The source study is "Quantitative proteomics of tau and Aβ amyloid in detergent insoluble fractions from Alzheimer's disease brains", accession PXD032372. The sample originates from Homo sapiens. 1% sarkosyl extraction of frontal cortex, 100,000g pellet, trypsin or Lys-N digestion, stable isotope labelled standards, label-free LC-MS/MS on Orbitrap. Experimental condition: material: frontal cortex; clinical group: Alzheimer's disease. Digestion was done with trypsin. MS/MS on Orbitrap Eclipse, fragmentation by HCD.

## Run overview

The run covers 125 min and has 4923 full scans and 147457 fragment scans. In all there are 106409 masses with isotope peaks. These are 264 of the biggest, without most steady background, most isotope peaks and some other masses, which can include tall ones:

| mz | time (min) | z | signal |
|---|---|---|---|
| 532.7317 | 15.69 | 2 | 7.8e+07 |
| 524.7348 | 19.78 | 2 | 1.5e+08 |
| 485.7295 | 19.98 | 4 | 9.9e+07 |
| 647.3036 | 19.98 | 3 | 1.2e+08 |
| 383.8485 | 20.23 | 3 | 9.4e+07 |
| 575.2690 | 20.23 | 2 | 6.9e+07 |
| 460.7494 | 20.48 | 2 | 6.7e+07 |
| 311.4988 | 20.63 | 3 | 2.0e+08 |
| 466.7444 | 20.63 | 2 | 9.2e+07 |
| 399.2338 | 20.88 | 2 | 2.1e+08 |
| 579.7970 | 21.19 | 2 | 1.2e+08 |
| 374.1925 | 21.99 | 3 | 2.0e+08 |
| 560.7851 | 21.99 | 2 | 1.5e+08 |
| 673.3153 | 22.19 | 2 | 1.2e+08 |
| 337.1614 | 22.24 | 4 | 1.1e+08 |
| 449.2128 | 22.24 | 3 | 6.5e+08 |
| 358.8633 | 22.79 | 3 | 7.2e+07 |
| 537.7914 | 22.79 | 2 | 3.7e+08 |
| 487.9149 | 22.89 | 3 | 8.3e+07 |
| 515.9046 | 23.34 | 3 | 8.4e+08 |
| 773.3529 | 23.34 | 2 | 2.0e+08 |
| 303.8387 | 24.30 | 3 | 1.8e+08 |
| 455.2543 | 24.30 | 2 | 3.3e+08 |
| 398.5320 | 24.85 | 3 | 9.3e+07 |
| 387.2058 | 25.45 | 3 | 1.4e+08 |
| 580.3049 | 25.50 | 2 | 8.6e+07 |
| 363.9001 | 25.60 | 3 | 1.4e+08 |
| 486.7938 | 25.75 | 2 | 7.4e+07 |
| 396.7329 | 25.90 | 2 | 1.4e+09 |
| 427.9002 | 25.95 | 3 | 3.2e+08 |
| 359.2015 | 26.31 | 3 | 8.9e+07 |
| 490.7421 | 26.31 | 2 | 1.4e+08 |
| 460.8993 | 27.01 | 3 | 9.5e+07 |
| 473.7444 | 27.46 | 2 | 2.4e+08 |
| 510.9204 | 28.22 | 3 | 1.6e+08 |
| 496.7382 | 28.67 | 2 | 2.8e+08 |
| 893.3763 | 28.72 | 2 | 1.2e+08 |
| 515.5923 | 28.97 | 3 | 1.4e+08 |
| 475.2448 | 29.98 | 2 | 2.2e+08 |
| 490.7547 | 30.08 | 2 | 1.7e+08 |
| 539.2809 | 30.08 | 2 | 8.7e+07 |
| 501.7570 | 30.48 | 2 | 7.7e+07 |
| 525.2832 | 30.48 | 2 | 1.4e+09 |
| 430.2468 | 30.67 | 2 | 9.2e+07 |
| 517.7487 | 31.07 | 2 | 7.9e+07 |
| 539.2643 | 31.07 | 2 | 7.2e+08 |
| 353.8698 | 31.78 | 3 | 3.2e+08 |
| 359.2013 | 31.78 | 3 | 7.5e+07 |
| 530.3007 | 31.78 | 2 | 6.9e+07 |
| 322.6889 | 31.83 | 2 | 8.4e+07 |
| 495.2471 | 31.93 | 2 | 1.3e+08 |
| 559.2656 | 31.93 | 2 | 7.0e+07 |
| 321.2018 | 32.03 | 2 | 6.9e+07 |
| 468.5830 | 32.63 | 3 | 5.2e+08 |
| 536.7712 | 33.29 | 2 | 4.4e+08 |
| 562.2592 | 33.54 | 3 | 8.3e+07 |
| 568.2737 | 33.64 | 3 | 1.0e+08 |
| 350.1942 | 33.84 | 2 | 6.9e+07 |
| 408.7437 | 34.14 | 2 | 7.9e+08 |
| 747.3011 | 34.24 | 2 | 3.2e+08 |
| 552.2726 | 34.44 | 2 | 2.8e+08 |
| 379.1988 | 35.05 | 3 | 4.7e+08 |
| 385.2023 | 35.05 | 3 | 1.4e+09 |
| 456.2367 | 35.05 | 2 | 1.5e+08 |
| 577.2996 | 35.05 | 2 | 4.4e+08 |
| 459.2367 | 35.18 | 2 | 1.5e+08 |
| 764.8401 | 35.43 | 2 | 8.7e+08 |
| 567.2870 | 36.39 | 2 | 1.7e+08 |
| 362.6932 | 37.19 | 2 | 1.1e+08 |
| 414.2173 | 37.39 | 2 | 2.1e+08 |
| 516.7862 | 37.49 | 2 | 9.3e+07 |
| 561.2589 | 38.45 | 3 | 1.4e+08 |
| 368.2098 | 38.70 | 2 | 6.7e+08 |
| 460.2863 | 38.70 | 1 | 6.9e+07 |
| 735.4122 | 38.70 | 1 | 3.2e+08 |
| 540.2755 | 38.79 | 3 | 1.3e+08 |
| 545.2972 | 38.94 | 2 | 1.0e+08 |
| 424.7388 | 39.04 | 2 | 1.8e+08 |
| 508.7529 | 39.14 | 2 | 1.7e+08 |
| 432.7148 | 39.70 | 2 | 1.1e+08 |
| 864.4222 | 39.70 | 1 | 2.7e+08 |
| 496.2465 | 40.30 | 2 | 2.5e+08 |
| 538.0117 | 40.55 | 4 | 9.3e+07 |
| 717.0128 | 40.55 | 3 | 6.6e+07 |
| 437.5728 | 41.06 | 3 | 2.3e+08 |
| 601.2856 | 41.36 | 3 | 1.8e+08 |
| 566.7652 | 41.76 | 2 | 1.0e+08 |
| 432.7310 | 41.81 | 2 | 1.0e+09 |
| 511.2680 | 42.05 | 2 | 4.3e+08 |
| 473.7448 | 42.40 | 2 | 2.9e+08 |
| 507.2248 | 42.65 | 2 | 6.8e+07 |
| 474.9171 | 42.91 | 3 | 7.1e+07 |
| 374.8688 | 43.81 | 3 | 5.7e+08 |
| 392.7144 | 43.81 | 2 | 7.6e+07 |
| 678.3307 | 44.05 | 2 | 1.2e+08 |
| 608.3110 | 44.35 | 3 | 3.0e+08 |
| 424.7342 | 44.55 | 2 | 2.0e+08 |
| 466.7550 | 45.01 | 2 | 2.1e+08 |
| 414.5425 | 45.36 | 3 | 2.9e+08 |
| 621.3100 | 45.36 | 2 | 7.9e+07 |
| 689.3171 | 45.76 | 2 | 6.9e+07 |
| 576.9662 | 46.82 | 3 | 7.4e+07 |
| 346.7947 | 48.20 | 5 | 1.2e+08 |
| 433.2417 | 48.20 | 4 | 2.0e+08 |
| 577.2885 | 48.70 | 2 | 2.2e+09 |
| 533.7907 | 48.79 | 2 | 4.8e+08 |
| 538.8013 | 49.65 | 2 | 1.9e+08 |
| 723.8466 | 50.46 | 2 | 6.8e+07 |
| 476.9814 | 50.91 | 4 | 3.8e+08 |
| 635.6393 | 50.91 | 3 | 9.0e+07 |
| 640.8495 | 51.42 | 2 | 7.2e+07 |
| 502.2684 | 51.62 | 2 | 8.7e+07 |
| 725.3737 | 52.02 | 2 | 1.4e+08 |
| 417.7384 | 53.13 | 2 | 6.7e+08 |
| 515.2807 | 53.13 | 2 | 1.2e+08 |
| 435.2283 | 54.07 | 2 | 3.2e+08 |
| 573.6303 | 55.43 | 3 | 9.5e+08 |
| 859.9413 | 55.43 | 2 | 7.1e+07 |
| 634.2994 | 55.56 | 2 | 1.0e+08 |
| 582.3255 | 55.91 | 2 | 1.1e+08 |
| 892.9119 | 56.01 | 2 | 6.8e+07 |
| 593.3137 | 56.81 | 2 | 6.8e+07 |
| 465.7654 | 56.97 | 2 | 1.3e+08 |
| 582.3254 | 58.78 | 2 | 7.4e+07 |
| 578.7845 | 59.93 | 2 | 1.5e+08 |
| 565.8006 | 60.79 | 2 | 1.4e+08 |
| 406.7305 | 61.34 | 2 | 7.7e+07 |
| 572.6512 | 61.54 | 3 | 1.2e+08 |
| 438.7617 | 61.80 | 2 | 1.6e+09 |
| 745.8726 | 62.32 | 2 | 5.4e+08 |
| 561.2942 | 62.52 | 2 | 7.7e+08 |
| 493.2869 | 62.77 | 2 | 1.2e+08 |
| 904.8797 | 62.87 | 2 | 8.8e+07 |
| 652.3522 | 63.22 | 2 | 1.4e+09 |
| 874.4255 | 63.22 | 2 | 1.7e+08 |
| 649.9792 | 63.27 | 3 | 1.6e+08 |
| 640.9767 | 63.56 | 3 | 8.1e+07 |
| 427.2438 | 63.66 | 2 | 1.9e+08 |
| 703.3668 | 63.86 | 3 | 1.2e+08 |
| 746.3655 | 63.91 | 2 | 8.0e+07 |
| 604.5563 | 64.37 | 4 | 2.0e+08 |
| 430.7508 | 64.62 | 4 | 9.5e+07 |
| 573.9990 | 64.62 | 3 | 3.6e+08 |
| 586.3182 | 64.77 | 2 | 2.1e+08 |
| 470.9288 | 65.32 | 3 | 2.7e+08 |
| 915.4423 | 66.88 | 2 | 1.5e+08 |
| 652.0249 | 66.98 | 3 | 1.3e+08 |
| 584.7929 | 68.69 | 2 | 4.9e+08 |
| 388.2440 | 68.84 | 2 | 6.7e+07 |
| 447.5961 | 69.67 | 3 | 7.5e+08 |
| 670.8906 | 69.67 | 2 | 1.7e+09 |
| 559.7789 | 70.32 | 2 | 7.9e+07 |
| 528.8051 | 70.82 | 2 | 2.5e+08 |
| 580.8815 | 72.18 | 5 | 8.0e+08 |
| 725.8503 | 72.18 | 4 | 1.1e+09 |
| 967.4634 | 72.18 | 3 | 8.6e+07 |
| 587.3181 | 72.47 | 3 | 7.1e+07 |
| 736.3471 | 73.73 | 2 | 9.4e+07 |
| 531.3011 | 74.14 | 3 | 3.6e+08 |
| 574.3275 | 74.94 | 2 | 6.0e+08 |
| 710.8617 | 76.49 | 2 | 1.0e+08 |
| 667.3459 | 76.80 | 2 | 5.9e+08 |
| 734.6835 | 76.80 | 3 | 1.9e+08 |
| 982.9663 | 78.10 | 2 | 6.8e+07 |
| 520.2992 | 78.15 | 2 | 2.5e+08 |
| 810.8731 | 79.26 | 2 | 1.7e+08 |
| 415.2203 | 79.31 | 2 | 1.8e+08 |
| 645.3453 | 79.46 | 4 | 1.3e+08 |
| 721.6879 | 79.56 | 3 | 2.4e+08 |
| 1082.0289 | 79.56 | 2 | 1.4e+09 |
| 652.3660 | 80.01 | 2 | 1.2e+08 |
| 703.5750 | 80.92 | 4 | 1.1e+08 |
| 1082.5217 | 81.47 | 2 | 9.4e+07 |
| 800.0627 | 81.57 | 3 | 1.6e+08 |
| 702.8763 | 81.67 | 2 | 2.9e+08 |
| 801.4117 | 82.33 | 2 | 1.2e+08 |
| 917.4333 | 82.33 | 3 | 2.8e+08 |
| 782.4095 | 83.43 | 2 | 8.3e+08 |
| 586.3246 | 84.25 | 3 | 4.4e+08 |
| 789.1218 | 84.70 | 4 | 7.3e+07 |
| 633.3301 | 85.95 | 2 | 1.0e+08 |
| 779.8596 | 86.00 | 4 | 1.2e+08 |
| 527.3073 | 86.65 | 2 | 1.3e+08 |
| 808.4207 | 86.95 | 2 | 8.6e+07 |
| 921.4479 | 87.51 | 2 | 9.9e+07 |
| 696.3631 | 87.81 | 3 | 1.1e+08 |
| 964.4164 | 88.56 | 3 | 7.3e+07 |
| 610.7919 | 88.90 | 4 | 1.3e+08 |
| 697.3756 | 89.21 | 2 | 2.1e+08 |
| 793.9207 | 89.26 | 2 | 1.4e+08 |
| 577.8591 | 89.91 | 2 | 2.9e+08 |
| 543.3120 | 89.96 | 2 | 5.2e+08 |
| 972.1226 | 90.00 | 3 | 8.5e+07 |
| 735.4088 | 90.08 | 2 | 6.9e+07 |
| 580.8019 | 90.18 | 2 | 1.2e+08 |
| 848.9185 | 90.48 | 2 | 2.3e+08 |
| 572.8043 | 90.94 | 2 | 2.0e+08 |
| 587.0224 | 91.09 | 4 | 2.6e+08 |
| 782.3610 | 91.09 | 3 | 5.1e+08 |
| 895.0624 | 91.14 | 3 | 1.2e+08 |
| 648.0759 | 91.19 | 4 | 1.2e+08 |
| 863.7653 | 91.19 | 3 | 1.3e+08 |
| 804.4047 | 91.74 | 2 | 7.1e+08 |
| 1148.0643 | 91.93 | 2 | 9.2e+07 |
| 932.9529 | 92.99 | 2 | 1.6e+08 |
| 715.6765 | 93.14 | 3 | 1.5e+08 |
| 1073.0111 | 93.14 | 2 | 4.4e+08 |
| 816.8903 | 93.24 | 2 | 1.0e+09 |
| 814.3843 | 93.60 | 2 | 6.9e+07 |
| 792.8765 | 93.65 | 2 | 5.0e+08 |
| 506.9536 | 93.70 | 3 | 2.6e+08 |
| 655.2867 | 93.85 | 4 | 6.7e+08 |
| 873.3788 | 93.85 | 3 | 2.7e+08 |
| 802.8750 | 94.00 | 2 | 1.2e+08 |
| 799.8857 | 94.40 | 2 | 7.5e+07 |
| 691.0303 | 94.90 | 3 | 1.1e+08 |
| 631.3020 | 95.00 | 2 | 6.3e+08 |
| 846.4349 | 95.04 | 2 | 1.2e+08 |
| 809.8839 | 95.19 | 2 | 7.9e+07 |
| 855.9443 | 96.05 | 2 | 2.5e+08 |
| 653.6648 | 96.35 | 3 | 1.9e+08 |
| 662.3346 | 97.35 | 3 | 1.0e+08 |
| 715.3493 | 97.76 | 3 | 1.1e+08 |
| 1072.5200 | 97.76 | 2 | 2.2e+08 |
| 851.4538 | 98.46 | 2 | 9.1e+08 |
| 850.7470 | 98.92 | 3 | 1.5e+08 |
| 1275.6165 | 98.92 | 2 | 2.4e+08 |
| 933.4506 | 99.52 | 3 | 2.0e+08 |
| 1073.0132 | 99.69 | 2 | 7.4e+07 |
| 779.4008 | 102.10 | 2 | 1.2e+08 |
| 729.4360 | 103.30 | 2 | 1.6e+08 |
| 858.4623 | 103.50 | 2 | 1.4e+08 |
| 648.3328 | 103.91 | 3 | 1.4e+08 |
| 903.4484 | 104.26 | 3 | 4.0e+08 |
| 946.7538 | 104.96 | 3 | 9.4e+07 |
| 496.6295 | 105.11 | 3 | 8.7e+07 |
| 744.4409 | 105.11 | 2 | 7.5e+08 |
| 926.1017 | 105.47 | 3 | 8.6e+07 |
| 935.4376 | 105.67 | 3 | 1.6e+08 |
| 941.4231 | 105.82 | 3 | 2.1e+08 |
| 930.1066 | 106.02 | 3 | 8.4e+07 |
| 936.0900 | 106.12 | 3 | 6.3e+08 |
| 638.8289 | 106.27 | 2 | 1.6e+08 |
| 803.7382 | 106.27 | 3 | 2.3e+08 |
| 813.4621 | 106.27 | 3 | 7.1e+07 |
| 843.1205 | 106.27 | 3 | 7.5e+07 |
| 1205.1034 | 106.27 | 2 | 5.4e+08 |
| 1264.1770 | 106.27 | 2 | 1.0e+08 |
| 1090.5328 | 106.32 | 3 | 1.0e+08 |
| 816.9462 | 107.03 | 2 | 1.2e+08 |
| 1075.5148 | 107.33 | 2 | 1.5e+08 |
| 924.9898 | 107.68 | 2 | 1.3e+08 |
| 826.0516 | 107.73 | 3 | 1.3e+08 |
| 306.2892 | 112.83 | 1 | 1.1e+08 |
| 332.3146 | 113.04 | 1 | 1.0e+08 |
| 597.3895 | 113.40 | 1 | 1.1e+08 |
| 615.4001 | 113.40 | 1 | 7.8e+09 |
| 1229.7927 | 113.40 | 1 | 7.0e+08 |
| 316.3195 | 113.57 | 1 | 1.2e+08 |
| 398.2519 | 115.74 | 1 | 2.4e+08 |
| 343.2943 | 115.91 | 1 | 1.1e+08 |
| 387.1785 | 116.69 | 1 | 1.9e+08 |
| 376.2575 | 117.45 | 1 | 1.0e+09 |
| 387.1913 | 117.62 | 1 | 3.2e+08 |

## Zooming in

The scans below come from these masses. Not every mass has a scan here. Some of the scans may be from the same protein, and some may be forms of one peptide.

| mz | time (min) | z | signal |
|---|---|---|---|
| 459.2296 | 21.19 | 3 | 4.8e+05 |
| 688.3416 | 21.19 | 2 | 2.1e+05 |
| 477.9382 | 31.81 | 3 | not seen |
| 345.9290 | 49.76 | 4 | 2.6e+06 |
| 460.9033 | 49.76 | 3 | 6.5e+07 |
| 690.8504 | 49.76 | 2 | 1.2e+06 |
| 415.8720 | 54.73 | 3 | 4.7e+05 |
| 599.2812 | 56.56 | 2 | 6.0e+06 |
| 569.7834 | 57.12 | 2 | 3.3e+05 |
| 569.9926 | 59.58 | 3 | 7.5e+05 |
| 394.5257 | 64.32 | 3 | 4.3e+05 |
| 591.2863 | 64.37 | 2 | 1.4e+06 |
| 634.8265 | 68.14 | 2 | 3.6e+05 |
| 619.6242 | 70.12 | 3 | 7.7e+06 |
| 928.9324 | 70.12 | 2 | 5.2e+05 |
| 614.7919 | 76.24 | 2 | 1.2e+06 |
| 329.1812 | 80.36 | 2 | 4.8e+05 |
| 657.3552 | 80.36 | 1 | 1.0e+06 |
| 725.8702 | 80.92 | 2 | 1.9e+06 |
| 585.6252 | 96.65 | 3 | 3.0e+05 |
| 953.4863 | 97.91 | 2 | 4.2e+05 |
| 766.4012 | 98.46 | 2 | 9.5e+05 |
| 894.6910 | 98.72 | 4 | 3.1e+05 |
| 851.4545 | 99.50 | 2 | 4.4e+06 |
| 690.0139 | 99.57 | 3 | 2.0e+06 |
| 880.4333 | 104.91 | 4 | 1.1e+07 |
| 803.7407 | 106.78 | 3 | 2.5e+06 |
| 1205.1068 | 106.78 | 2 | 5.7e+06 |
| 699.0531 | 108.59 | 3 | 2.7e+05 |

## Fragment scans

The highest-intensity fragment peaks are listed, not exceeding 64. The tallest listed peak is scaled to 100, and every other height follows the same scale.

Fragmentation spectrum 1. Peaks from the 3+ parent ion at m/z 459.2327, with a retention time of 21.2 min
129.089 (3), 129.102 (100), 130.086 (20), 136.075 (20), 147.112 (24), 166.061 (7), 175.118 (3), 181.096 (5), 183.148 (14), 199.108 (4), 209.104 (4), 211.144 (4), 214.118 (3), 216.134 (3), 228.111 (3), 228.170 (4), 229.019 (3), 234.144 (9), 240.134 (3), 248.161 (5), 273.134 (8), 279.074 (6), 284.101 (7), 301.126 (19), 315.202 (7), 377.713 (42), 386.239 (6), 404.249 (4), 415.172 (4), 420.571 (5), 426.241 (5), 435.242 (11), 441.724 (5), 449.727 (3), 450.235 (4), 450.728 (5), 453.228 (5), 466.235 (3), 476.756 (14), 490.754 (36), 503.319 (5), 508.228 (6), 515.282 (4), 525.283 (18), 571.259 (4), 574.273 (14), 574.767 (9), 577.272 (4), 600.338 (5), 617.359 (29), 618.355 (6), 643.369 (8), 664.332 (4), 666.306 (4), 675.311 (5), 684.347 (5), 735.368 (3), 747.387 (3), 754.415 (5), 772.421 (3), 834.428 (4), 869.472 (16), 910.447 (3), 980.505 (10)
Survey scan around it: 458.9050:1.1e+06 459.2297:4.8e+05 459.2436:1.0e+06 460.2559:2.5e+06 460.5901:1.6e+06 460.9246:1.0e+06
Call: HAEKYEQEITK
Posterior probability: 0.99
Peak labels:
* 129.102 = y1-H2O
* 130.086 = y1-NH3
* 136.075 = immonium Y
* 147.112 = y1
* 209.104 = b2
* 248.161 = y2
* 453.228 = precursor-H2O^3
* 466.235 = b4
* 508.228 = b8^2
* 600.338 = y5-H2O
* 618.355 = y5
* 747.387 = y6
* 910.447 = y7
Probably co-isolated: YHNVGLSK (2+), giving y2 234.144, y4 404.249, b3 415.172, y5 503.319, b5 571.259, y6 617.359, b6 684.347, y7 754.415

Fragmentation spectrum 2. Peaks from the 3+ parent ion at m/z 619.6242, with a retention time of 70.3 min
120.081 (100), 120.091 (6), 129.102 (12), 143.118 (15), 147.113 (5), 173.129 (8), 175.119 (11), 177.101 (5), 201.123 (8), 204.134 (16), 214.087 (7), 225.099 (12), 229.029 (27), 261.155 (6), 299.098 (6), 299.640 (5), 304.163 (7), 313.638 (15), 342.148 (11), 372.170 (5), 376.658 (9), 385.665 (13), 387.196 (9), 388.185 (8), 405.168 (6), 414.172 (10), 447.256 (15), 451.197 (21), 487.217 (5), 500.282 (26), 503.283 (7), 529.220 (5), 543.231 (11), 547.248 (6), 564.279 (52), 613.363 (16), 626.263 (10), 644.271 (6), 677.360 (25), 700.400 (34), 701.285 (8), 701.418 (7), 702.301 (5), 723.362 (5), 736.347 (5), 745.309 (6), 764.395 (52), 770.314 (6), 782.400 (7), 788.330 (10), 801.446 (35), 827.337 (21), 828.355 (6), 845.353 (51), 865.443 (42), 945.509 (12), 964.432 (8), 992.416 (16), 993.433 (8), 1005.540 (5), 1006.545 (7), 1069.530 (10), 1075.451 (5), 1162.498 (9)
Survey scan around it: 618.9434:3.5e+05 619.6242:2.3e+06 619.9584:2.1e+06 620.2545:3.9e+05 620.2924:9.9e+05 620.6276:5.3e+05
Call: HSFGGGTGSGFTSLLM(ox)ER
Posterior probability: 0.99
Peak labels:
* 120.081 = immonium F
* 173.129 = internal-SL-CO
* 175.119 = y1
* 201.123 = internal-SL
* 225.099 = b2
* 304.163 = y2
* 313.638 = b7-H2O^2
* 342.148 = b8-H2O^2
* 372.170 = b3
* 385.665 = b9-H2O^2
* 387.196 = y3-CH4SO
* 414.172 = b10-H2O^2
* 451.197 = y3
* 500.282 = y4-CH4SO
* 543.231 = b6
* 564.279 = y4
* 613.363 = y5-CH4SO
* 626.263 = b7-H2O
* 644.271 = b7
* 677.360 = y5
* 700.400 = y6-CH4SO
* 764.395 = y6
* 770.314 = b9-H2O
* 788.330 = b9
* 801.446 = y7-CH4SO
* 827.337 = b10-H2O
* 845.353 = b10
* 865.443 = y7
* 964.432 = a11
* 992.416 = b11
* 1005.540 = y9-CH4SO
* 1069.530 = y9
* 1075.451 = b12-H2O
* 1162.498 = b13-H2O

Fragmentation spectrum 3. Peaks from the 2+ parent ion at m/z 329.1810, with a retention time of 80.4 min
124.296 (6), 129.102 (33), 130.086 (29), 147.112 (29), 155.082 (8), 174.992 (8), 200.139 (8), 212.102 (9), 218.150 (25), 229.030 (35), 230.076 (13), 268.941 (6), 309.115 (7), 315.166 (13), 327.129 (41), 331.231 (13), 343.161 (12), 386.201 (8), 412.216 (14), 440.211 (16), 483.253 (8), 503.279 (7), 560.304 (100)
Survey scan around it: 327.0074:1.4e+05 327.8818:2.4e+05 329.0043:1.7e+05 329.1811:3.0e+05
Call: PGGDLAK
Posterior probability: 0.99
Peak labels:
* 129.102 = y1-H2O
* 130.086 = y1-NH3
* 147.112 = y1
* 155.082 = b2
* 200.139 = y2-H2O
* 212.102 = b3
* 218.150 = y2
* 230.076 = internal-GGD
* 309.115 = b4-H2O
* 327.129 = b4
* 331.231 = y3
* 343.161 = internal-GGDL
* 412.216 = a5
* 440.211 = b5
* 503.279 = y5
* 560.304 = y6

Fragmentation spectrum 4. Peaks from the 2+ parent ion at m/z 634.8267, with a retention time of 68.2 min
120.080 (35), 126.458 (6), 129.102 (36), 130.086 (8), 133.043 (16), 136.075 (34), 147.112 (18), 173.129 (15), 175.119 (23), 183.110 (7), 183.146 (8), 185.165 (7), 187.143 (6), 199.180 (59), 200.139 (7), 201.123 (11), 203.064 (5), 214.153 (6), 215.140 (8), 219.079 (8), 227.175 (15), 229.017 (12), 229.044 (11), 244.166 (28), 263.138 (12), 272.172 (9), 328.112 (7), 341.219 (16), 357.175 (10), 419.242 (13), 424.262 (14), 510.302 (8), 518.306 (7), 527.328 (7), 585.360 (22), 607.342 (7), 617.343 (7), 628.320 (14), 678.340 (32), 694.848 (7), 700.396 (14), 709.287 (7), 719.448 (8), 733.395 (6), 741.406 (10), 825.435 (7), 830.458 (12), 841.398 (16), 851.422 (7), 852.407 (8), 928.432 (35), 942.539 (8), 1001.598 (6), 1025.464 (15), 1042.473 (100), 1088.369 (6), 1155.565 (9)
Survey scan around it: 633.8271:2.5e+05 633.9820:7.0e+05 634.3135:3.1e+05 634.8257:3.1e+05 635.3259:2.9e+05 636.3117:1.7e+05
Call: IINSYC(cam)VFPR
Posterior probability: 0.99
Peak labels:
* 120.080 = immonium F
* 133.043 = immonium C(cam)
* 136.075 = immonium Y
* 175.119 = y1
* 199.180 = a2
* 227.175 = b2
* 272.172 = y2
* 341.219 = b3
* 419.242 = y3
* 518.306 = y4
* 678.340 = y5
* 841.398 = y6
* 928.432 = y7
* 1025.464 = y8-NH3
* 1042.473 = y8
* 1155.565 = y9

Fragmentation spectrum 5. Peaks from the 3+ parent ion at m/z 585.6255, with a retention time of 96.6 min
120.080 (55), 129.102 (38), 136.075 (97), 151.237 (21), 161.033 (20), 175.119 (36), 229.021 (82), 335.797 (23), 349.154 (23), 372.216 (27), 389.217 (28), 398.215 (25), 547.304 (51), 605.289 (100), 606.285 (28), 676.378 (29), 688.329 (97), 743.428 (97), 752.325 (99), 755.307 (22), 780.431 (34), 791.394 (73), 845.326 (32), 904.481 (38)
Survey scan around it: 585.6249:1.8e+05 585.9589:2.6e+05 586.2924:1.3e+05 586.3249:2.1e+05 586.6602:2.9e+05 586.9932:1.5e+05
Call: AKDFLTDLVM(ox)SEVDR
Posterior probability: 0.99
Peak labels:
* 120.080 = immonium F
* 175.119 = y1
* 389.217 = y3
* 605.289 = y5
* 688.329 = y6-CH4SO
* 752.325 = y6
* 791.394 = b7
* 904.481 = b8

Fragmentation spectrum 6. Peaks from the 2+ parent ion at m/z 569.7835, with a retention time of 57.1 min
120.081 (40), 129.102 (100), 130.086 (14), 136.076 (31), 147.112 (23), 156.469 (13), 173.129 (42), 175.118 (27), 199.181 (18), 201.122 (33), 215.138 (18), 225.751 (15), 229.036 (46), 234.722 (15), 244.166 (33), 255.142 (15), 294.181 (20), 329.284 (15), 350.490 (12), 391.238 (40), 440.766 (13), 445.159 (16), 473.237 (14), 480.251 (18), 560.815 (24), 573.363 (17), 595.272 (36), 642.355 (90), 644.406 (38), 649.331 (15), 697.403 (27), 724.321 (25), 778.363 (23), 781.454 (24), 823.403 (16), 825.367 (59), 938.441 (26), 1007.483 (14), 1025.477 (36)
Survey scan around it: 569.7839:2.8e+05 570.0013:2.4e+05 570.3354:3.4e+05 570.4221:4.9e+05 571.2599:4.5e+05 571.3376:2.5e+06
Call: LSITEN(deam)GEFK
Posterior probability: 0.98
Peak labels:
* 120.081 = immonium F
* 129.102 = y1-H2O
* 130.086 = y1-NH3
* 147.112 = y1
* 173.129 = a2
* 201.122 = b2
* 294.181 = y2
* 480.251 = y4
* 595.272 = y5
* 724.321 = y6
* 825.367 = y7
* 938.441 = y8
* 1007.483 = y9-H2O
* 1025.477 = y9

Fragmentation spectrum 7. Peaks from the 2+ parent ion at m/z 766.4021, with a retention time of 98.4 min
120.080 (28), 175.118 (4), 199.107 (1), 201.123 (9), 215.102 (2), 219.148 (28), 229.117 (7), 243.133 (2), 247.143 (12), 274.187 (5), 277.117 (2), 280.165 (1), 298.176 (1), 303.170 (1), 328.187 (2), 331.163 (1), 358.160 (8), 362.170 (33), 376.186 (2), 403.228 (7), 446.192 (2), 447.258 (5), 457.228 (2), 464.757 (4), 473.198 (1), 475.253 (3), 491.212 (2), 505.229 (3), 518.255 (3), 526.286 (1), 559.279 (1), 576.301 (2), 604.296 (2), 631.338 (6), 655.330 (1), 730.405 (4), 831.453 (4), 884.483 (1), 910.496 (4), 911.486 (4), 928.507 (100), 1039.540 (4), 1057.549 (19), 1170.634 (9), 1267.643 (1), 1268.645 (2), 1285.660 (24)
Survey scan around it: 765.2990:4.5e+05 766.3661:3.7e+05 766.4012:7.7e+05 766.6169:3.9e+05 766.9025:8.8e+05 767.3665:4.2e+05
Call: FVDLEPTVIDEVR
Posterior probability: 0.99
Peak labels:
* 120.080 = immonium F
* 175.118 = y1
* 199.107 = internal-PT
* 201.123 = internal-TV
* 215.102 = internal-VD
* 219.148 = a2
* 229.117 = internal-DL
* 243.133 = internal-LE
* 247.143 = b2
* 274.187 = y2
* 280.165 = internal-PTV-H2O
* 298.176 = internal-PTV
* 328.187 = internal-VDL
* 358.160 = internal-DLE
* 362.170 = b3
* 403.228 = y3
* 447.258 = a4
* 457.228 = internal-VDLE
* 464.757 = y8^2
* 475.253 = b4
* 518.255 = y4
* 526.286 = internal-PTVID
* 576.301 = a5
* 604.296 = b5
* 631.338 = y5
* 655.330 = internal-PTVIDE
* 730.405 = y6
* 831.453 = y7
* 910.496 = y8-H2O
* 911.486 = y8-NH3
* 928.507 = y8
* 1039.540 = y9-H2O
* 1057.549 = y9
* 1170.634 = y10
* 1267.643 = y11-H2O
* 1285.660 = y11

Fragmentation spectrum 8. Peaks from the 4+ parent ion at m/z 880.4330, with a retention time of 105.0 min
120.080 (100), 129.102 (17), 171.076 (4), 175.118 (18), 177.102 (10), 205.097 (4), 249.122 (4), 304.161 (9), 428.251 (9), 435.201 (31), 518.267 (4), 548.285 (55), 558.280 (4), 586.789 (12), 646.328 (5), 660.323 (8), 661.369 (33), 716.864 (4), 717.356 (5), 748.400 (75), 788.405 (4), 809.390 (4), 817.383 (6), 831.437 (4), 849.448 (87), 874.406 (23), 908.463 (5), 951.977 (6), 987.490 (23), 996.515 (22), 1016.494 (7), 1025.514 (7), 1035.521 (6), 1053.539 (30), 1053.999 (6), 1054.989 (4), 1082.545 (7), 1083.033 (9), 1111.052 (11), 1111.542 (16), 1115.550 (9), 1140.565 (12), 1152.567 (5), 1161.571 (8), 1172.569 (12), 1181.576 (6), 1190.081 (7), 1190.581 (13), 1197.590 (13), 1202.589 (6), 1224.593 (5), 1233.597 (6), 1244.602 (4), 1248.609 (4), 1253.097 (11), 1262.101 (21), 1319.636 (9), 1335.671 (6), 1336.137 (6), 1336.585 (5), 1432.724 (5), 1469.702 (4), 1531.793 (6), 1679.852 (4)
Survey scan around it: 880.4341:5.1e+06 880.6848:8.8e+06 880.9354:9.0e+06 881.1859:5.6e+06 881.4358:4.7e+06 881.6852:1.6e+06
Call: KLADQC(cam)TGLQGFLVFHSFGGGTGSGFTSLLMER
Posterior probability: 0.99
Peak labels:
* 120.080 = immonium F
* 175.118 = y1
* 177.102 = internal-GF-CO
* 205.097 = internal-GF
* 249.122 = internal-FT
* 304.161 = y2
* 428.251 = b4
* 435.201 = y3
* 518.267 = y9-H2O^2
* 548.285 = y4
* 558.280 = b10^2
* 586.789 = b11^2
* 660.323 = b12^2
* 661.369 = y5
* 716.864 = b13^2
* 748.400 = y6
* 817.383 = b7
* 831.437 = y7-H2O
* 849.448 = y7
* 874.406 = b8
* 908.463 = b16^2
* 951.977 = b17^2
* 987.490 = b9
* 996.515 = y8
* 1025.514 = b18^2
* 1035.521 = y9-H2O
* 1053.539 = y9
* 1111.052 = b21^2
* 1115.550 = b10
* 1140.565 = y10
* 1152.567 = b22-H2O^2
* 1161.571 = b22^2
* 1172.569 = b11
* 1181.576 = b23-NH3^2
* 1190.081 = b23^2
* 1190.581 = b23^2 13C
* 1197.590 = y11
* 1202.589 = y23^2
* 1224.593 = b24-H2O^2
* 1233.597 = b24^2
* 1253.097 = b25-H2O^2
* 1262.101 = b25^2
* 1319.636 = b12
* 1432.724 = b13
* 1469.702 = y15
* 1531.793 = b14

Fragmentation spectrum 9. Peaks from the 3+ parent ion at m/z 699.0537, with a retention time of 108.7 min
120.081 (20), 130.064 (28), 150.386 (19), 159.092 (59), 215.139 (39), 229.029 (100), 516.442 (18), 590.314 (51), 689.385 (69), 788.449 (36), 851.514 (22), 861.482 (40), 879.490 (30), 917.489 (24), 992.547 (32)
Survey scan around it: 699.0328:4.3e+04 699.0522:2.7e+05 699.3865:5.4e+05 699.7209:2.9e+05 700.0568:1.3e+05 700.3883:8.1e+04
Call: ELSVLHSLLWEVVSQLDK
Posterior probability: 0.90
Peak labels:
* 159.092 = immonium W
* 215.139 = a2
* 590.314 = y5
* 689.385 = y6
* 788.449 = y7
* 861.482 = b8-H2O
* 879.490 = b8
* 917.489 = y8

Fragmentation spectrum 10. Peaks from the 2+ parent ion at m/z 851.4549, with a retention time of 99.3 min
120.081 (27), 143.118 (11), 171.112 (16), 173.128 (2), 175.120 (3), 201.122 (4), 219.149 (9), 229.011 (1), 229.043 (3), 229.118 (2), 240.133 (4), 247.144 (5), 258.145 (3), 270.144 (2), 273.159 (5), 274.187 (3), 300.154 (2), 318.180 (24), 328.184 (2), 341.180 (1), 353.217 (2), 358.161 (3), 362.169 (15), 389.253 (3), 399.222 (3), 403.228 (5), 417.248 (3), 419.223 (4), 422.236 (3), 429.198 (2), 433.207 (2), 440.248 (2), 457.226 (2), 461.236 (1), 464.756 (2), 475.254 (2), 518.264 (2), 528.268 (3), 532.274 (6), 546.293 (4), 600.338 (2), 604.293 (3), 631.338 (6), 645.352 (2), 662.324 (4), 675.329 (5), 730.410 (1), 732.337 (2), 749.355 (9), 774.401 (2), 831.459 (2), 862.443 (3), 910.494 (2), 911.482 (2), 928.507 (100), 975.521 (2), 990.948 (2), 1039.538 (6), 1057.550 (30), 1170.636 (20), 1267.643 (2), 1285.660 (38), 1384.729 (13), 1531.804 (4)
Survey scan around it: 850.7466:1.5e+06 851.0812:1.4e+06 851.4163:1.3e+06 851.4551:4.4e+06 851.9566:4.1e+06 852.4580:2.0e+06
Against scan 7, the neutral mass is about 170.11 Da heavier. Recurring here: scan 7's y5, y6, y7, y8, y8^2, y9, y10 and y11. Shifted by that mass: scan 7's b2 to 417.248 (b4 here), b3 to 532.274 (b5 here), b4 to 645.352 (b6 here), b5 to 774.401 (b7 here).
Call: AVFVDLEPTVIDEVR
Posterior probability: 0.99
Peak labels:
* 120.081 = immonium F
* 143.118 = a2
* 171.112 = b2
* 173.128 = internal-TV-CO
* 175.120 = y1
* 201.122 = internal-TV
* 219.149 = internal-VF-CO
* 229.118 = internal-DL
* 247.144 = internal-VF
* 274.187 = y2
* 318.180 = b3
* 328.184 = internal-VDL
* 358.161 = internal-DLE
* 362.169 = internal-FVD
* 389.253 = a4
* 403.228 = y3
* 417.248 = b4
* 457.226 = internal-VDLE
* 461.236 = internal-VFVD
* 464.756 = y8^2
* 475.254 = internal-FVDL
* 532.274 = b5
* 631.338 = y5
* 645.352 = b6
* 730.410 = y6
* 774.401 = b7
* 831.459 = y7
* 910.494 = y8-H2O
* 911.482 = y8-NH3
* 928.507 = y8
* 1039.538 = y9-H2O
* 1057.550 = y9
* 1170.636 = y10
* 1267.643 = y11-H2O
* 1285.660 = y11
* 1384.729 = y12
* 1531.804 = y13

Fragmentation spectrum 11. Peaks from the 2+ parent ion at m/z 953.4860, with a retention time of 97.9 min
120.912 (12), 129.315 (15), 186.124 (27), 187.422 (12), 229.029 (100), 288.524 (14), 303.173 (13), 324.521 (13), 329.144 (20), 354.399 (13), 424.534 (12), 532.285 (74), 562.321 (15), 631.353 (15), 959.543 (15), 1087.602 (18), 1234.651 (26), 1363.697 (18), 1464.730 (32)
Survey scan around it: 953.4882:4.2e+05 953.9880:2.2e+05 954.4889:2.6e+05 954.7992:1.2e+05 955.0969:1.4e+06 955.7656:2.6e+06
Call: NVDLTEFQTNLVPYPR
Posterior probability: 0.99
Peak labels:
* 186.124 = a2
* 329.144 = b3
* 532.285 = y4
* 631.353 = y5
* 1234.651 = y10
* 1363.697 = y11
* 1464.730 = y12

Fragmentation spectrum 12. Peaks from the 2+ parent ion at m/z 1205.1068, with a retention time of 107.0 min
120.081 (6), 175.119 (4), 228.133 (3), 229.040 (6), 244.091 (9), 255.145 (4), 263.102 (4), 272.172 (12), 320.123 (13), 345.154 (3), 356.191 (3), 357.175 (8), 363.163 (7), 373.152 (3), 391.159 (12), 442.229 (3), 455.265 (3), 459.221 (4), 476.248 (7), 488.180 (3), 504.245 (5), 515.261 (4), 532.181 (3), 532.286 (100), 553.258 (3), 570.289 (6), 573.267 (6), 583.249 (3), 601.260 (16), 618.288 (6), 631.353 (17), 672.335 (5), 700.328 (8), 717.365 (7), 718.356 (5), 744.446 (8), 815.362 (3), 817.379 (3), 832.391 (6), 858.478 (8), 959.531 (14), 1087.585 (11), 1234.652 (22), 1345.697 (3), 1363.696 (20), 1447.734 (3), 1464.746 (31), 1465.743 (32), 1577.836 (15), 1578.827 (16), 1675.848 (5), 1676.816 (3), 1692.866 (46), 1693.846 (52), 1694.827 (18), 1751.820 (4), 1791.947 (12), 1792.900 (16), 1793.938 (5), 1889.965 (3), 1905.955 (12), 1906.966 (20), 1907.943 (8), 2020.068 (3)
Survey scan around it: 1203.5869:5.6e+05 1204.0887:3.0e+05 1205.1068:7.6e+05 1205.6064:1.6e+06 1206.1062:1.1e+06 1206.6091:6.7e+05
Relative to scan 11, the neutral mass is about 503.24 Da heavier. The peaks in common include scan 11's y4, y5, y10, y11 and y12. Moved by the same mass: scan 11's b3 to 832.391 (b8 here).
Call: FDGALNVDLTEFQTNLVPYPR
Posterior probability: 0.99
Peak labels:
* 120.081 = immonium F
* 175.119 = y1
* 228.133 = internal-LN
* 244.091 = internal-DGA
* 255.145 = y2-NH3
* 263.102 = b2
* 272.172 = y2
* 320.123 = b3
* 356.191 = internal-GALN
* 357.175 = internal-DGAL
* 363.163 = a4
* 373.152 = b4-H2O
* 391.159 = b4
* 442.229 = internal-LNVD
* 476.248 = a5
* 504.245 = b5
* 515.261 = y4-NH3
* 532.286 = y4
* 601.260 = b6-NH3
* 618.288 = b6
* 631.353 = y5
* 700.328 = b7-NH3
* 717.365 = b7
* 744.446 = y6
* 815.362 = b8-NH3
* 832.391 = b8
* 858.478 = y7
* 959.531 = y8
* 1087.585 = y9
* 1234.652 = y10
* 1345.697 = y11-H2O
* 1363.696 = y11
* 1447.734 = y12-NH3
* 1464.746 = y12
* 1465.743 = y12 13C
* 1577.836 = y13
* 1578.827 = y13 13C
* 1675.848 = y14-NH3
* 1692.866 = y14
* 1791.947 = y15
* 1905.955 = y16
* 1906.966 = y16 13C

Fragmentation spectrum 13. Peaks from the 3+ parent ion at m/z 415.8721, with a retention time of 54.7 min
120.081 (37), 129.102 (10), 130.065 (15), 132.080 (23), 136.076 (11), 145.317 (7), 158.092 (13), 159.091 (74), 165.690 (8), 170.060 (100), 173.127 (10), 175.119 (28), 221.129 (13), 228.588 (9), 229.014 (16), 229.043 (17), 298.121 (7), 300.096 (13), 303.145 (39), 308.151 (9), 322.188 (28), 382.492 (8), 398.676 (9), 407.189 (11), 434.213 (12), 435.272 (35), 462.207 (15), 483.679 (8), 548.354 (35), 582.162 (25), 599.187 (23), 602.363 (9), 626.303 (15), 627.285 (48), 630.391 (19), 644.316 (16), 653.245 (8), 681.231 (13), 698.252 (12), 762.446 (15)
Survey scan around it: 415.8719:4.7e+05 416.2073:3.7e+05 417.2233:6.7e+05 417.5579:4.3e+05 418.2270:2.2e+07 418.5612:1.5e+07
Call: C(cam)GEHDVLIFR
Posterior probability: 0.99
Peak labels:
* 120.081 = immonium F
* 158.092 = y1-NH3
* 175.119 = y1
* 300.096 = b5^2
* 322.188 = y2
* 435.272 = y3
* 548.354 = y4
* 599.187 = b5
* 630.391 = y5-NH3
* 698.252 = b6
* 762.446 = y6

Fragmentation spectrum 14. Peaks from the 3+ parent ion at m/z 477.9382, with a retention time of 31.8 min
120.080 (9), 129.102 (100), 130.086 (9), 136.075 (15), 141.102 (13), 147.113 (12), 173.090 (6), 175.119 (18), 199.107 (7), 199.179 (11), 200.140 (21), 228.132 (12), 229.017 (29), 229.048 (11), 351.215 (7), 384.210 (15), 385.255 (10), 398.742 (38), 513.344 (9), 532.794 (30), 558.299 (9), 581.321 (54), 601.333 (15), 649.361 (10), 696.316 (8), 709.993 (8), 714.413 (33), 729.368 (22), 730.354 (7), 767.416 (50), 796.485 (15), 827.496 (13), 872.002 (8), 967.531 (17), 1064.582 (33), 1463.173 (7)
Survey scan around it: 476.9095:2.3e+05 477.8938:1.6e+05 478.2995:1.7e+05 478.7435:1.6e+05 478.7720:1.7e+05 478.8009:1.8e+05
Call: AKAPPSLPHSASLR
Posterior probability: 0.90
Peak labels:
* 175.119 = y1
* 200.140 = b2
* 384.210 = y7^2
* 532.794 = y10^2
* 581.321 = y11^2
* 767.416 = y7
* 967.531 = y9
* 1064.582 = y10

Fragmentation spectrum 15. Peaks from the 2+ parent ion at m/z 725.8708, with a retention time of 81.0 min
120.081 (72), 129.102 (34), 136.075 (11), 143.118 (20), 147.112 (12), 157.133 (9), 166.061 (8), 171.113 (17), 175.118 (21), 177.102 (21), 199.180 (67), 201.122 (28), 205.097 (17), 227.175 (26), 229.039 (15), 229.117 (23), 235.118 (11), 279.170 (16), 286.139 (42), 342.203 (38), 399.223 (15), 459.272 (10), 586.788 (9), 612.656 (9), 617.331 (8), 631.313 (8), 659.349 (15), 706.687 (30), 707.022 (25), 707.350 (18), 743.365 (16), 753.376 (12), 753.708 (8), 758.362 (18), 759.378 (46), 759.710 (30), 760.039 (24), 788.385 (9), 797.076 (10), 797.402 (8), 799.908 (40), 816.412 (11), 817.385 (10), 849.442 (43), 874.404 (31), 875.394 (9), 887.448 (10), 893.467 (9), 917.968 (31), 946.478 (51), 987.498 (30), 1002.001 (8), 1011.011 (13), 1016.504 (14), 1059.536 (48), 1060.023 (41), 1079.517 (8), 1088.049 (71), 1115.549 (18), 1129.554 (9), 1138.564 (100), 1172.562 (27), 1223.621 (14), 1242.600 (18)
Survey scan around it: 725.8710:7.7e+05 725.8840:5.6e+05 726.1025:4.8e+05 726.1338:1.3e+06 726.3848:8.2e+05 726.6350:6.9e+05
Relative to scan 8, the neutral mass is about 2067.98 Da lighter. Shared peaks include scan 8's b7, b8, b9, b10, b11 and b11^2.
Call: KLADQC(cam)TGLQGFL
Posterior probability: 0.70
Peak labels:
* 120.081 = immonium F
* 279.170 = y2
* 586.788 = b11^2
* 617.331 = y6-NH3
* 817.385 = b7
* 874.404 = b8
* 987.498 = b9
* 1115.549 = b10
* 1172.562 = b11

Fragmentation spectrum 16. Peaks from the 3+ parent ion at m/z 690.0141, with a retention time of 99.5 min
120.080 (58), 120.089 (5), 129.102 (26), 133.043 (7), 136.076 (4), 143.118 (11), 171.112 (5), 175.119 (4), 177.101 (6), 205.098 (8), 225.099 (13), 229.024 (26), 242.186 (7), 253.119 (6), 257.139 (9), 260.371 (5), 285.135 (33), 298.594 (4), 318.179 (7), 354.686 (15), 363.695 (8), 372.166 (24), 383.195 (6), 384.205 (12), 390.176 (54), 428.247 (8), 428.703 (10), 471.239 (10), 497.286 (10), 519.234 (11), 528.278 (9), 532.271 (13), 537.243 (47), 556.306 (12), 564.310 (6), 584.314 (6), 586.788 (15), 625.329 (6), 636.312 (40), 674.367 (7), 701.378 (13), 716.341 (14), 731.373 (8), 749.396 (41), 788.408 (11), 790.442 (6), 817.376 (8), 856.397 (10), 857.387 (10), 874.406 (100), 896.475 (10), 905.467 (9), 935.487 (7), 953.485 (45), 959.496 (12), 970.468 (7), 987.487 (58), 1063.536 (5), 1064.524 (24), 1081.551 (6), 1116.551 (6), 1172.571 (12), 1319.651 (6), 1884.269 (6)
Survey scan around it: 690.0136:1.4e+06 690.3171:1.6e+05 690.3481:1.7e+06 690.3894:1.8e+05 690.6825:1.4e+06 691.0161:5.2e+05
Relative to scan 8, the neutral mass is about 1450.68 Da lighter. The peaks in common include scan 8's b4, b7, b8, b9, b11, b11^2 and b12.
Call: KLADQC(cam)TGLQGFLVFHSF
Posterior probability: 0.99
Peak labels:
* 120.080 = immonium F
* 133.043 = immonium C(cam)
* 143.118 = internal-GL-CO
* 171.112 = internal-GL
* 177.101 = internal-GF-CO
* 205.098 = internal-GF
* 225.099 = internal-HS
* 242.186 = b2
* 253.119 = y2
* 257.139 = internal-FH-CO
* 285.135 = internal-FH
* 318.179 = internal-GFL
* 372.166 = y3-H2O
* 384.205 = internal-VFH
* 390.176 = y3
* 428.247 = b4
* 428.703 = b8-H2O^2
* 497.286 = internal-LVFH
* 519.234 = y4-H2O
* 532.271 = y9-H2O^2
* 537.243 = y4
* 556.306 = b5
* 586.788 = b11^2
* 636.312 = y5
* 716.341 = b6
* 749.396 = y6
* 817.376 = b7
* 856.397 = b8-H2O
* 857.387 = b8-NH3
* 874.406 = b8
* 896.475 = y7
* 953.485 = y8
* 959.496 = a9
* 970.468 = y17^2
* 987.487 = b9
* 1063.536 = y9-H2O
* 1064.524 = y9-NH3
* 1081.551 = y9
* 1172.571 = b11
* 1319.651 = b12

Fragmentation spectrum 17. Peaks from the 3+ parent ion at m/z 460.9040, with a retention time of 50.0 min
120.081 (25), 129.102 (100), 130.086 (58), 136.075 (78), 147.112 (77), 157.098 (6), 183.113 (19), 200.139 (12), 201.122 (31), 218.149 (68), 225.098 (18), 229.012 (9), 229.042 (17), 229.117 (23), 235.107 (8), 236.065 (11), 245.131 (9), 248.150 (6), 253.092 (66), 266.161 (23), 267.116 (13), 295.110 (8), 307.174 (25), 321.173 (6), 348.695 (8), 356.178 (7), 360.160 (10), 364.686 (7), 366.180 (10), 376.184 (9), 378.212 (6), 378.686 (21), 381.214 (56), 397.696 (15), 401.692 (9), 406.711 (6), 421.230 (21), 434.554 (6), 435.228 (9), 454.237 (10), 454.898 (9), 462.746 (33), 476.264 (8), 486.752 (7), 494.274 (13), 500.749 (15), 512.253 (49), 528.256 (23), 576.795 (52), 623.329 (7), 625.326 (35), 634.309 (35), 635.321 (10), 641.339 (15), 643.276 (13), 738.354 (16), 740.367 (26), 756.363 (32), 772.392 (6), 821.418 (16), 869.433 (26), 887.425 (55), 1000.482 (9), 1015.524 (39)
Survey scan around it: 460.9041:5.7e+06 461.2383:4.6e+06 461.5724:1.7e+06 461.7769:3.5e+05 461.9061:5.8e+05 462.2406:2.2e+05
Call: LDHKFDLMYAK
Posterior probability: 0.99
Peak labels:
* 120.081 = immonium F
* 129.102 = y1-H2O
* 130.086 = y1-NH3
* 136.075 = immonium Y
* 147.112 = y1
* 200.139 = y2-H2O
* 201.122 = a2
* 218.149 = y2
* 225.098 = internal-DH-CO
* 229.117 = b2
* 235.107 = internal-YA
* 245.131 = internal-LM
* 253.092 = internal-DH
* 266.161 = internal-HK
* 267.116 = internal-MY-CO
* 295.110 = internal-MY
* 321.173 = b5^2
* 360.160 = internal-DLM
* 366.180 = b3
* 376.184 = internal-FDL
* 378.686 = b6^2
* 381.214 = y3
* 435.228 = b7^2
* 454.898 = precursor-H2O^3
* 476.264 = b4-H2O
* 494.274 = b4
* 500.749 = b8^2
* 512.253 = y4
* 528.256 = internal-DHKF
* 576.795 = y9^2
* 623.329 = b5-H2O
* 634.309 = y10^2
* 641.339 = b5
* 738.354 = b6-H2O
* 740.367 = y6
* 756.363 = b6
* 887.425 = y7
* 1000.482 = b8
* 1015.524 = y8

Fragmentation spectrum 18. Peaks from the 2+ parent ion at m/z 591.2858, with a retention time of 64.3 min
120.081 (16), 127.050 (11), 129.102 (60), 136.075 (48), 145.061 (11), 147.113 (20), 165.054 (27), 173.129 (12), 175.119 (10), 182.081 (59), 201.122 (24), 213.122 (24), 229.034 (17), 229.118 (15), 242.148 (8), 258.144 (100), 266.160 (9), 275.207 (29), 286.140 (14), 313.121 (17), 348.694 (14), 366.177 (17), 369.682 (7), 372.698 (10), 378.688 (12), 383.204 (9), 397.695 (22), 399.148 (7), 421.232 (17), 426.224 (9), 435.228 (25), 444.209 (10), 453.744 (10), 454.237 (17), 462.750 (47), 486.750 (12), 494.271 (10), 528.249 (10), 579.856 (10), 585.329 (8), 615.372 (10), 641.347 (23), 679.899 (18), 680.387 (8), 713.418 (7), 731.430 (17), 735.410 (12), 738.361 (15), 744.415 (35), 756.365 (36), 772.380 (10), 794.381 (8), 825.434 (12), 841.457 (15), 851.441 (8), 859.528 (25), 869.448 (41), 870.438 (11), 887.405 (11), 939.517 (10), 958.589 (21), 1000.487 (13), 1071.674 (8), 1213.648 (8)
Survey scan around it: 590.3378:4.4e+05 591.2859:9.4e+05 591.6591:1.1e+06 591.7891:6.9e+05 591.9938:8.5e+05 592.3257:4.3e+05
Compared with scan 17, this peptide measures about 199.13 Da lighter. The peaks in common include that scan's b2, b3, b4, b6, b6^2, b7^2 and b8. Shifted by that mass: scan 17's y3 to 182.081 (y1 here), y4 to 313.121 (y2 here).
Call: LDHKFDLMY
Posterior probability: 0.99
Peak labels:
* 120.081 = immonium F
* 136.075 = immonium Y
* 182.081 = y1
* 201.122 = a2
* 229.118 = b2
* 313.121 = y2
* 366.177 = b3
* 369.682 = b6-H2O^2
* 378.688 = b6^2
* 426.224 = b7-H2O^2
* 435.228 = b7^2
* 494.271 = b4
* 738.361 = b6-H2O
* 756.365 = b6
* 841.457 = a7
* 851.441 = b7-H2O
* 869.448 = b7
* 1000.487 = b8

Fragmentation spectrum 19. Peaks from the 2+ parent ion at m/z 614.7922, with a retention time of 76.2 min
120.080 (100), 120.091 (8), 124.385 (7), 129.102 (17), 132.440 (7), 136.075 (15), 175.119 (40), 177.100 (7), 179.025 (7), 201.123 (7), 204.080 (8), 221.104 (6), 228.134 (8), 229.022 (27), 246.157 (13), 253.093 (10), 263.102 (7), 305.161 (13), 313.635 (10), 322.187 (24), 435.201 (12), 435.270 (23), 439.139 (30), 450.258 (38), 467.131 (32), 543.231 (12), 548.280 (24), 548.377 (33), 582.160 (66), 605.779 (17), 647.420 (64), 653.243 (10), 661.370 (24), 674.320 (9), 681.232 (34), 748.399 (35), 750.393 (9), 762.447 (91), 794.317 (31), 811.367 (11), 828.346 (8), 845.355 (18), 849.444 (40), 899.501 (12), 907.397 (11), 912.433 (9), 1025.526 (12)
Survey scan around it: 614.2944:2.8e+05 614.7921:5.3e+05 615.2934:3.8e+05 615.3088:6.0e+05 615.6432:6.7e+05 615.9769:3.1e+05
Compared with scan 13, the neutral mass is about 17.02 Da lighter. Recurring here: scan 13's y1, y2, y3 and y6. Shifted by that mass: scan 13's b5 to 582.160, b6 to 681.232.
Call: C(pyrocam)GEHDVLIFR
Posterior probability: 0.70
Peak labels:
* 120.080 = immonium F
* 175.119 = y1
* 253.093 = internal-HD
* 305.161 = y2-NH3
* 322.187 = y2
* 435.270 = y3
* 439.139 = a4
* 450.258 = y7^2
* 467.131 = b4
* 582.160 = b5
* 605.779 = precursor-H2O^2
* 647.420 = y5
* 681.232 = b6
* 762.447 = y6
* 794.317 = b7
* 899.501 = y7
* 907.397 = b8

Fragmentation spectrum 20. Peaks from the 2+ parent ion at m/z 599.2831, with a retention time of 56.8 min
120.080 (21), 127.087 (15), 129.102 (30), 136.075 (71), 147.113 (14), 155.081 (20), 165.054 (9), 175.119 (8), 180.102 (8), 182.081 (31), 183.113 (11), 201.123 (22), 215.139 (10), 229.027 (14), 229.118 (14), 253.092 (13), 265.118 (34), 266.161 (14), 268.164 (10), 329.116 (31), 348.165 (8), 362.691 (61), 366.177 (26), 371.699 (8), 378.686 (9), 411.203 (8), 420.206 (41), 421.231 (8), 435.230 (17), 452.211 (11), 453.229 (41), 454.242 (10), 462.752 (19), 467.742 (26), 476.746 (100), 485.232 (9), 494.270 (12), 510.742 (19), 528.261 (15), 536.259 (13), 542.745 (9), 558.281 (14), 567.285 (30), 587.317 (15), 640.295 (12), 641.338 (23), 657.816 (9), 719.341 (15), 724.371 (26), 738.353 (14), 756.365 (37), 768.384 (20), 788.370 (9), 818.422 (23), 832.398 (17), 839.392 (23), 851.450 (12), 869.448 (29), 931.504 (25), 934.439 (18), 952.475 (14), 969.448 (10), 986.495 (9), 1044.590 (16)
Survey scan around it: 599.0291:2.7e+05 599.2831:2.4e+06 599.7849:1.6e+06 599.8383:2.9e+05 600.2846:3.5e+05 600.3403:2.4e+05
Compared with scan 18, this peptide measures about 15.99 Da heavier. The peaks in common include scan 18's b2, b3, b4, b6, b6^2, b7, b7^2 and y1. Shifted by that mass: that scan's y2 to 329.116.
Call: LDHKFDLM(ox)Y
Posterior probability: 0.99
Peak labels:
* 120.080 = immonium F
* 136.075 = immonium Y
* 182.081 = y1
* 201.123 = a2
* 229.118 = b2
* 265.118 = y2-CH4SO
* 329.116 = y2
* 348.165 = b3-H2O
* 366.177 = b3
* 378.686 = b6^2
* 435.230 = b7^2
* 453.229 = y7-CH4SO^2
* 485.232 = y7^2
* 494.270 = b4
* 510.742 = y8-CH4SO^2
* 542.745 = y8^2
* 567.285 = precursor-CH4SO^2
* 640.295 = y5-CH4SO
* 641.338 = b5
* 738.353 = b6-H2O
* 756.365 = b6
* 832.398 = y6
* 851.450 = b7-H2O
* 869.448 = b7
* 969.448 = y7

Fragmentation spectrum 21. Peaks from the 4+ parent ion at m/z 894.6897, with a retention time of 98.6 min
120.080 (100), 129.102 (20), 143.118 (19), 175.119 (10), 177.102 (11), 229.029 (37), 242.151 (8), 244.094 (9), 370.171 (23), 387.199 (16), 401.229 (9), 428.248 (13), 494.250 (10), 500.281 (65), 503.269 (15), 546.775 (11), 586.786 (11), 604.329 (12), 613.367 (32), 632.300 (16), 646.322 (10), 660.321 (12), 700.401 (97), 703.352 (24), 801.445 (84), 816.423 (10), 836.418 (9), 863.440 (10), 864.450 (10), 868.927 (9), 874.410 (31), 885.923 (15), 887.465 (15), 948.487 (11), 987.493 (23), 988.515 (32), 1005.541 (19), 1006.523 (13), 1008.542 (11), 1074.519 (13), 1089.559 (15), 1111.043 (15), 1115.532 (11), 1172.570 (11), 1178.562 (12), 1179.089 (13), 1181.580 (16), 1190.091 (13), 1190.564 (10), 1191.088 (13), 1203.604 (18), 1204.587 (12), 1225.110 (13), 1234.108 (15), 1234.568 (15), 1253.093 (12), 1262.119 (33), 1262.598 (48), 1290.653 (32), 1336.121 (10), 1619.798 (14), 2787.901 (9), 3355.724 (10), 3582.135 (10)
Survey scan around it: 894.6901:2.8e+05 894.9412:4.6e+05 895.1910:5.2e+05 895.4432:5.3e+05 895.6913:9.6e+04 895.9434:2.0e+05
Call: KLADQC(cam)TGLQGFLVFH(cam)SFGGGTGSGFTSLLMER
Posterior probability: 0.25
Close rivals: KLADQC(cam)TGLQGFLVFHSFGGGTGSGFTSLLME(cam)R [0.05]
Peak labels (top candidate):
* 120.080 = immonium F
* 175.119 = y1
* 428.248 = b4
* 494.250 = b9^2
* 586.786 = b11^2
* 660.321 = b12^2
* 874.410 = b8
* 987.493 = b9
* 1111.043 = b20^2
* 1115.532 = b10
* 1172.570 = b11
* 1181.580 = b22-NH3^2
* 1190.091 = b22^2
* 1253.093 = b24-H2O^2
* 1262.119 = b24^2

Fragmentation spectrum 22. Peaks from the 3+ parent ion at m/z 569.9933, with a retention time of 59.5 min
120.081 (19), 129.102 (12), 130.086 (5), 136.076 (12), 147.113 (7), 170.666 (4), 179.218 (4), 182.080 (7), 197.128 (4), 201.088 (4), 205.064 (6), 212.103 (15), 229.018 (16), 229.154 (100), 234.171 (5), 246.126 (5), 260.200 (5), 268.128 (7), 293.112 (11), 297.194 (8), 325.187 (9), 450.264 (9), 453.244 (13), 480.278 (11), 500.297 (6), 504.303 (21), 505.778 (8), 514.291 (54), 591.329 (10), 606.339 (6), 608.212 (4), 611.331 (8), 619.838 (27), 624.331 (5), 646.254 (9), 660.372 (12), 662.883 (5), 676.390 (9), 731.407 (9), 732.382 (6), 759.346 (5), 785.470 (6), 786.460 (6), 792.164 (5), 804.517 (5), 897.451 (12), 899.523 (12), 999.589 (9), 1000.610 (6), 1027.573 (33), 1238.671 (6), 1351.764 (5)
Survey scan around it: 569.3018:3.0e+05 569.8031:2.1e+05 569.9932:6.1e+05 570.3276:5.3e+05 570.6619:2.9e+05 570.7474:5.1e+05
Call: RPLHPALNQPGGLQPL
Posterior probability: 0.99
Peak labels:
* 212.103 = internal-PGG
* 229.154 = y2
* 325.187 = internal-PGGL
* 450.264 = b8^2
* 453.244 = internal-LNQP
* 504.303 = b4
* 505.778 = b9-NH3^2
* 514.291 = b9^2
* 591.329 = b11^2
* 611.331 = b12-NH3^2
* 619.838 = b12^2
* 676.390 = b13^2
* 731.407 = b14-H2O^2
* 785.470 = b7
* 899.523 = b8
* 999.589 = a9
* 1027.573 = b9
* 1238.671 = b12
* 1351.764 = b13

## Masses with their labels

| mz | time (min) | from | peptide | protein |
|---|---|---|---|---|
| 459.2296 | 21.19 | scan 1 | HAEKYEQEITK | RASAL2 |
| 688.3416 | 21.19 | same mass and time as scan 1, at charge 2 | HAEKYEQEITK | RASAL2 |
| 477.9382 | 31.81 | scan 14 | AKAPPSLPHSASLR | RASAL2 |
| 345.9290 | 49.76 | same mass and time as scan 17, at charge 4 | LDHKFDLMYAK | TUBA1B (or a close relative) |
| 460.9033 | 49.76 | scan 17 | LDHKFDLMYAK | TUBA1B (or a close relative) |
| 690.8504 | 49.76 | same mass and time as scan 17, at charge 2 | LDHKFDLMYAK | TUBA1B (or a close relative) |
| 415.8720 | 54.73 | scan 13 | C(cam)GEHDVLIFR | RASAL2 |
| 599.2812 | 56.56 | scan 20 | LDHKFDLM(ox)Y | TUBA1B (or a close relative) |
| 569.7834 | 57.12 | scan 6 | LSITEN(deam)GEFK | RASAL2 |
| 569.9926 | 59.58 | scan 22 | RPLHPALNQPGGLQPL | RASAL2 |
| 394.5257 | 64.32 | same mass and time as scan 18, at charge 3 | LDHKFDLMY | TUBA1B (or a close relative) |
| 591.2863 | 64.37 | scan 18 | LDHKFDLMY | TUBA1B (or a close relative) |
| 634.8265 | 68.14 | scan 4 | IINSYC(cam)VFPR | RASAL2 (or a close relative) |
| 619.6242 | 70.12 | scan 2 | HSFGGGTGSGFTSLLM(ox)ER | TUBA1B (or a close relative) |
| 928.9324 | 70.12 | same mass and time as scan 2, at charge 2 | HSFGGGTGSGFTSLLM(ox)ER | TUBA1B (or a close relative) |
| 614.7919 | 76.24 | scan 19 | C(pyrocam)GEHDVLIFR (uncertain) | RASAL2, if the peptide is right |
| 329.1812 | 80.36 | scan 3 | PGGDLAK | TUBA1B (or a close relative) |
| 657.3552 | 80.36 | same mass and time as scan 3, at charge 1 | PGGDLAK | TUBA1B (or a close relative) |
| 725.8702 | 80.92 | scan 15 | KLADQC(cam)TGLQGFL (uncertain) | TUBA1B (or a close relative), if the peptide is right |
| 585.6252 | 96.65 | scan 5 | AKDFLTDLVM(ox)SEVDR | RASAL2 |
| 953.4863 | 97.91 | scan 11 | NVDLTEFQTNLVPYPR | TUBA1B (or a close relative) |
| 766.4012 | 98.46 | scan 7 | FVDLEPTVIDEVR | TUBA1B (or a close relative) |
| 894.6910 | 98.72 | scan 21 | KLADQC(cam)TGLQGFLVFH(cam)SFGGGTGSGFTSLLMER (only a guess) | TUBA1B (or a close relative), if the peptide is right |
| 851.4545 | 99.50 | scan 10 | AVFVDLEPTVIDEVR | TUBA1B (or a close relative) |
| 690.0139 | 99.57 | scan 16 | KLADQC(cam)TGLQGFLVFHSF | TUBA1B (or a close relative) |
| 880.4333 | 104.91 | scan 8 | KLADQC(cam)TGLQGFLVFHSFGGGTGSGFTSLLMER | TUBA1B (or a close relative) |
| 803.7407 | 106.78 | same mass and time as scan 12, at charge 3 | FDGALNVDLTEFQTNLVPYPR | TUBA1B (or a close relative) |
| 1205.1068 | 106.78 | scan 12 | FDGALNVDLTEFQTNLVPYPR | TUBA1B (or a close relative) |
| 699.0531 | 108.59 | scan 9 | ELSVLHSLLWEVVSQLDK | RASAL2 |

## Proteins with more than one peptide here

- Scans 1, 4, 5, 6, 9, 13, 14 and 22: 8 peptides of Ras GTPase-activating protein nGAP (RASAL2, Q9UJF2). These scans cover residues 345-369, 438-447, 572-589, 764-779, 882-895, 985-995 and 1126-1135 of its 1139 residues. 1 of the peptides could also come from a close relative. Scan 19 may belong here too.
- Scans 2, 3, 7, 8, 10, 11, 12, 16, 17, 18 and 20: 10 peptides of Tubulin alpha-1B chain (TUBA1B, P68363). These scans cover residues 65-79, 124-156, 244-264, 364-370 and 391-401 of its 451 residues. Each could also come from a close relative. Scans 15 and 21 may belong here too.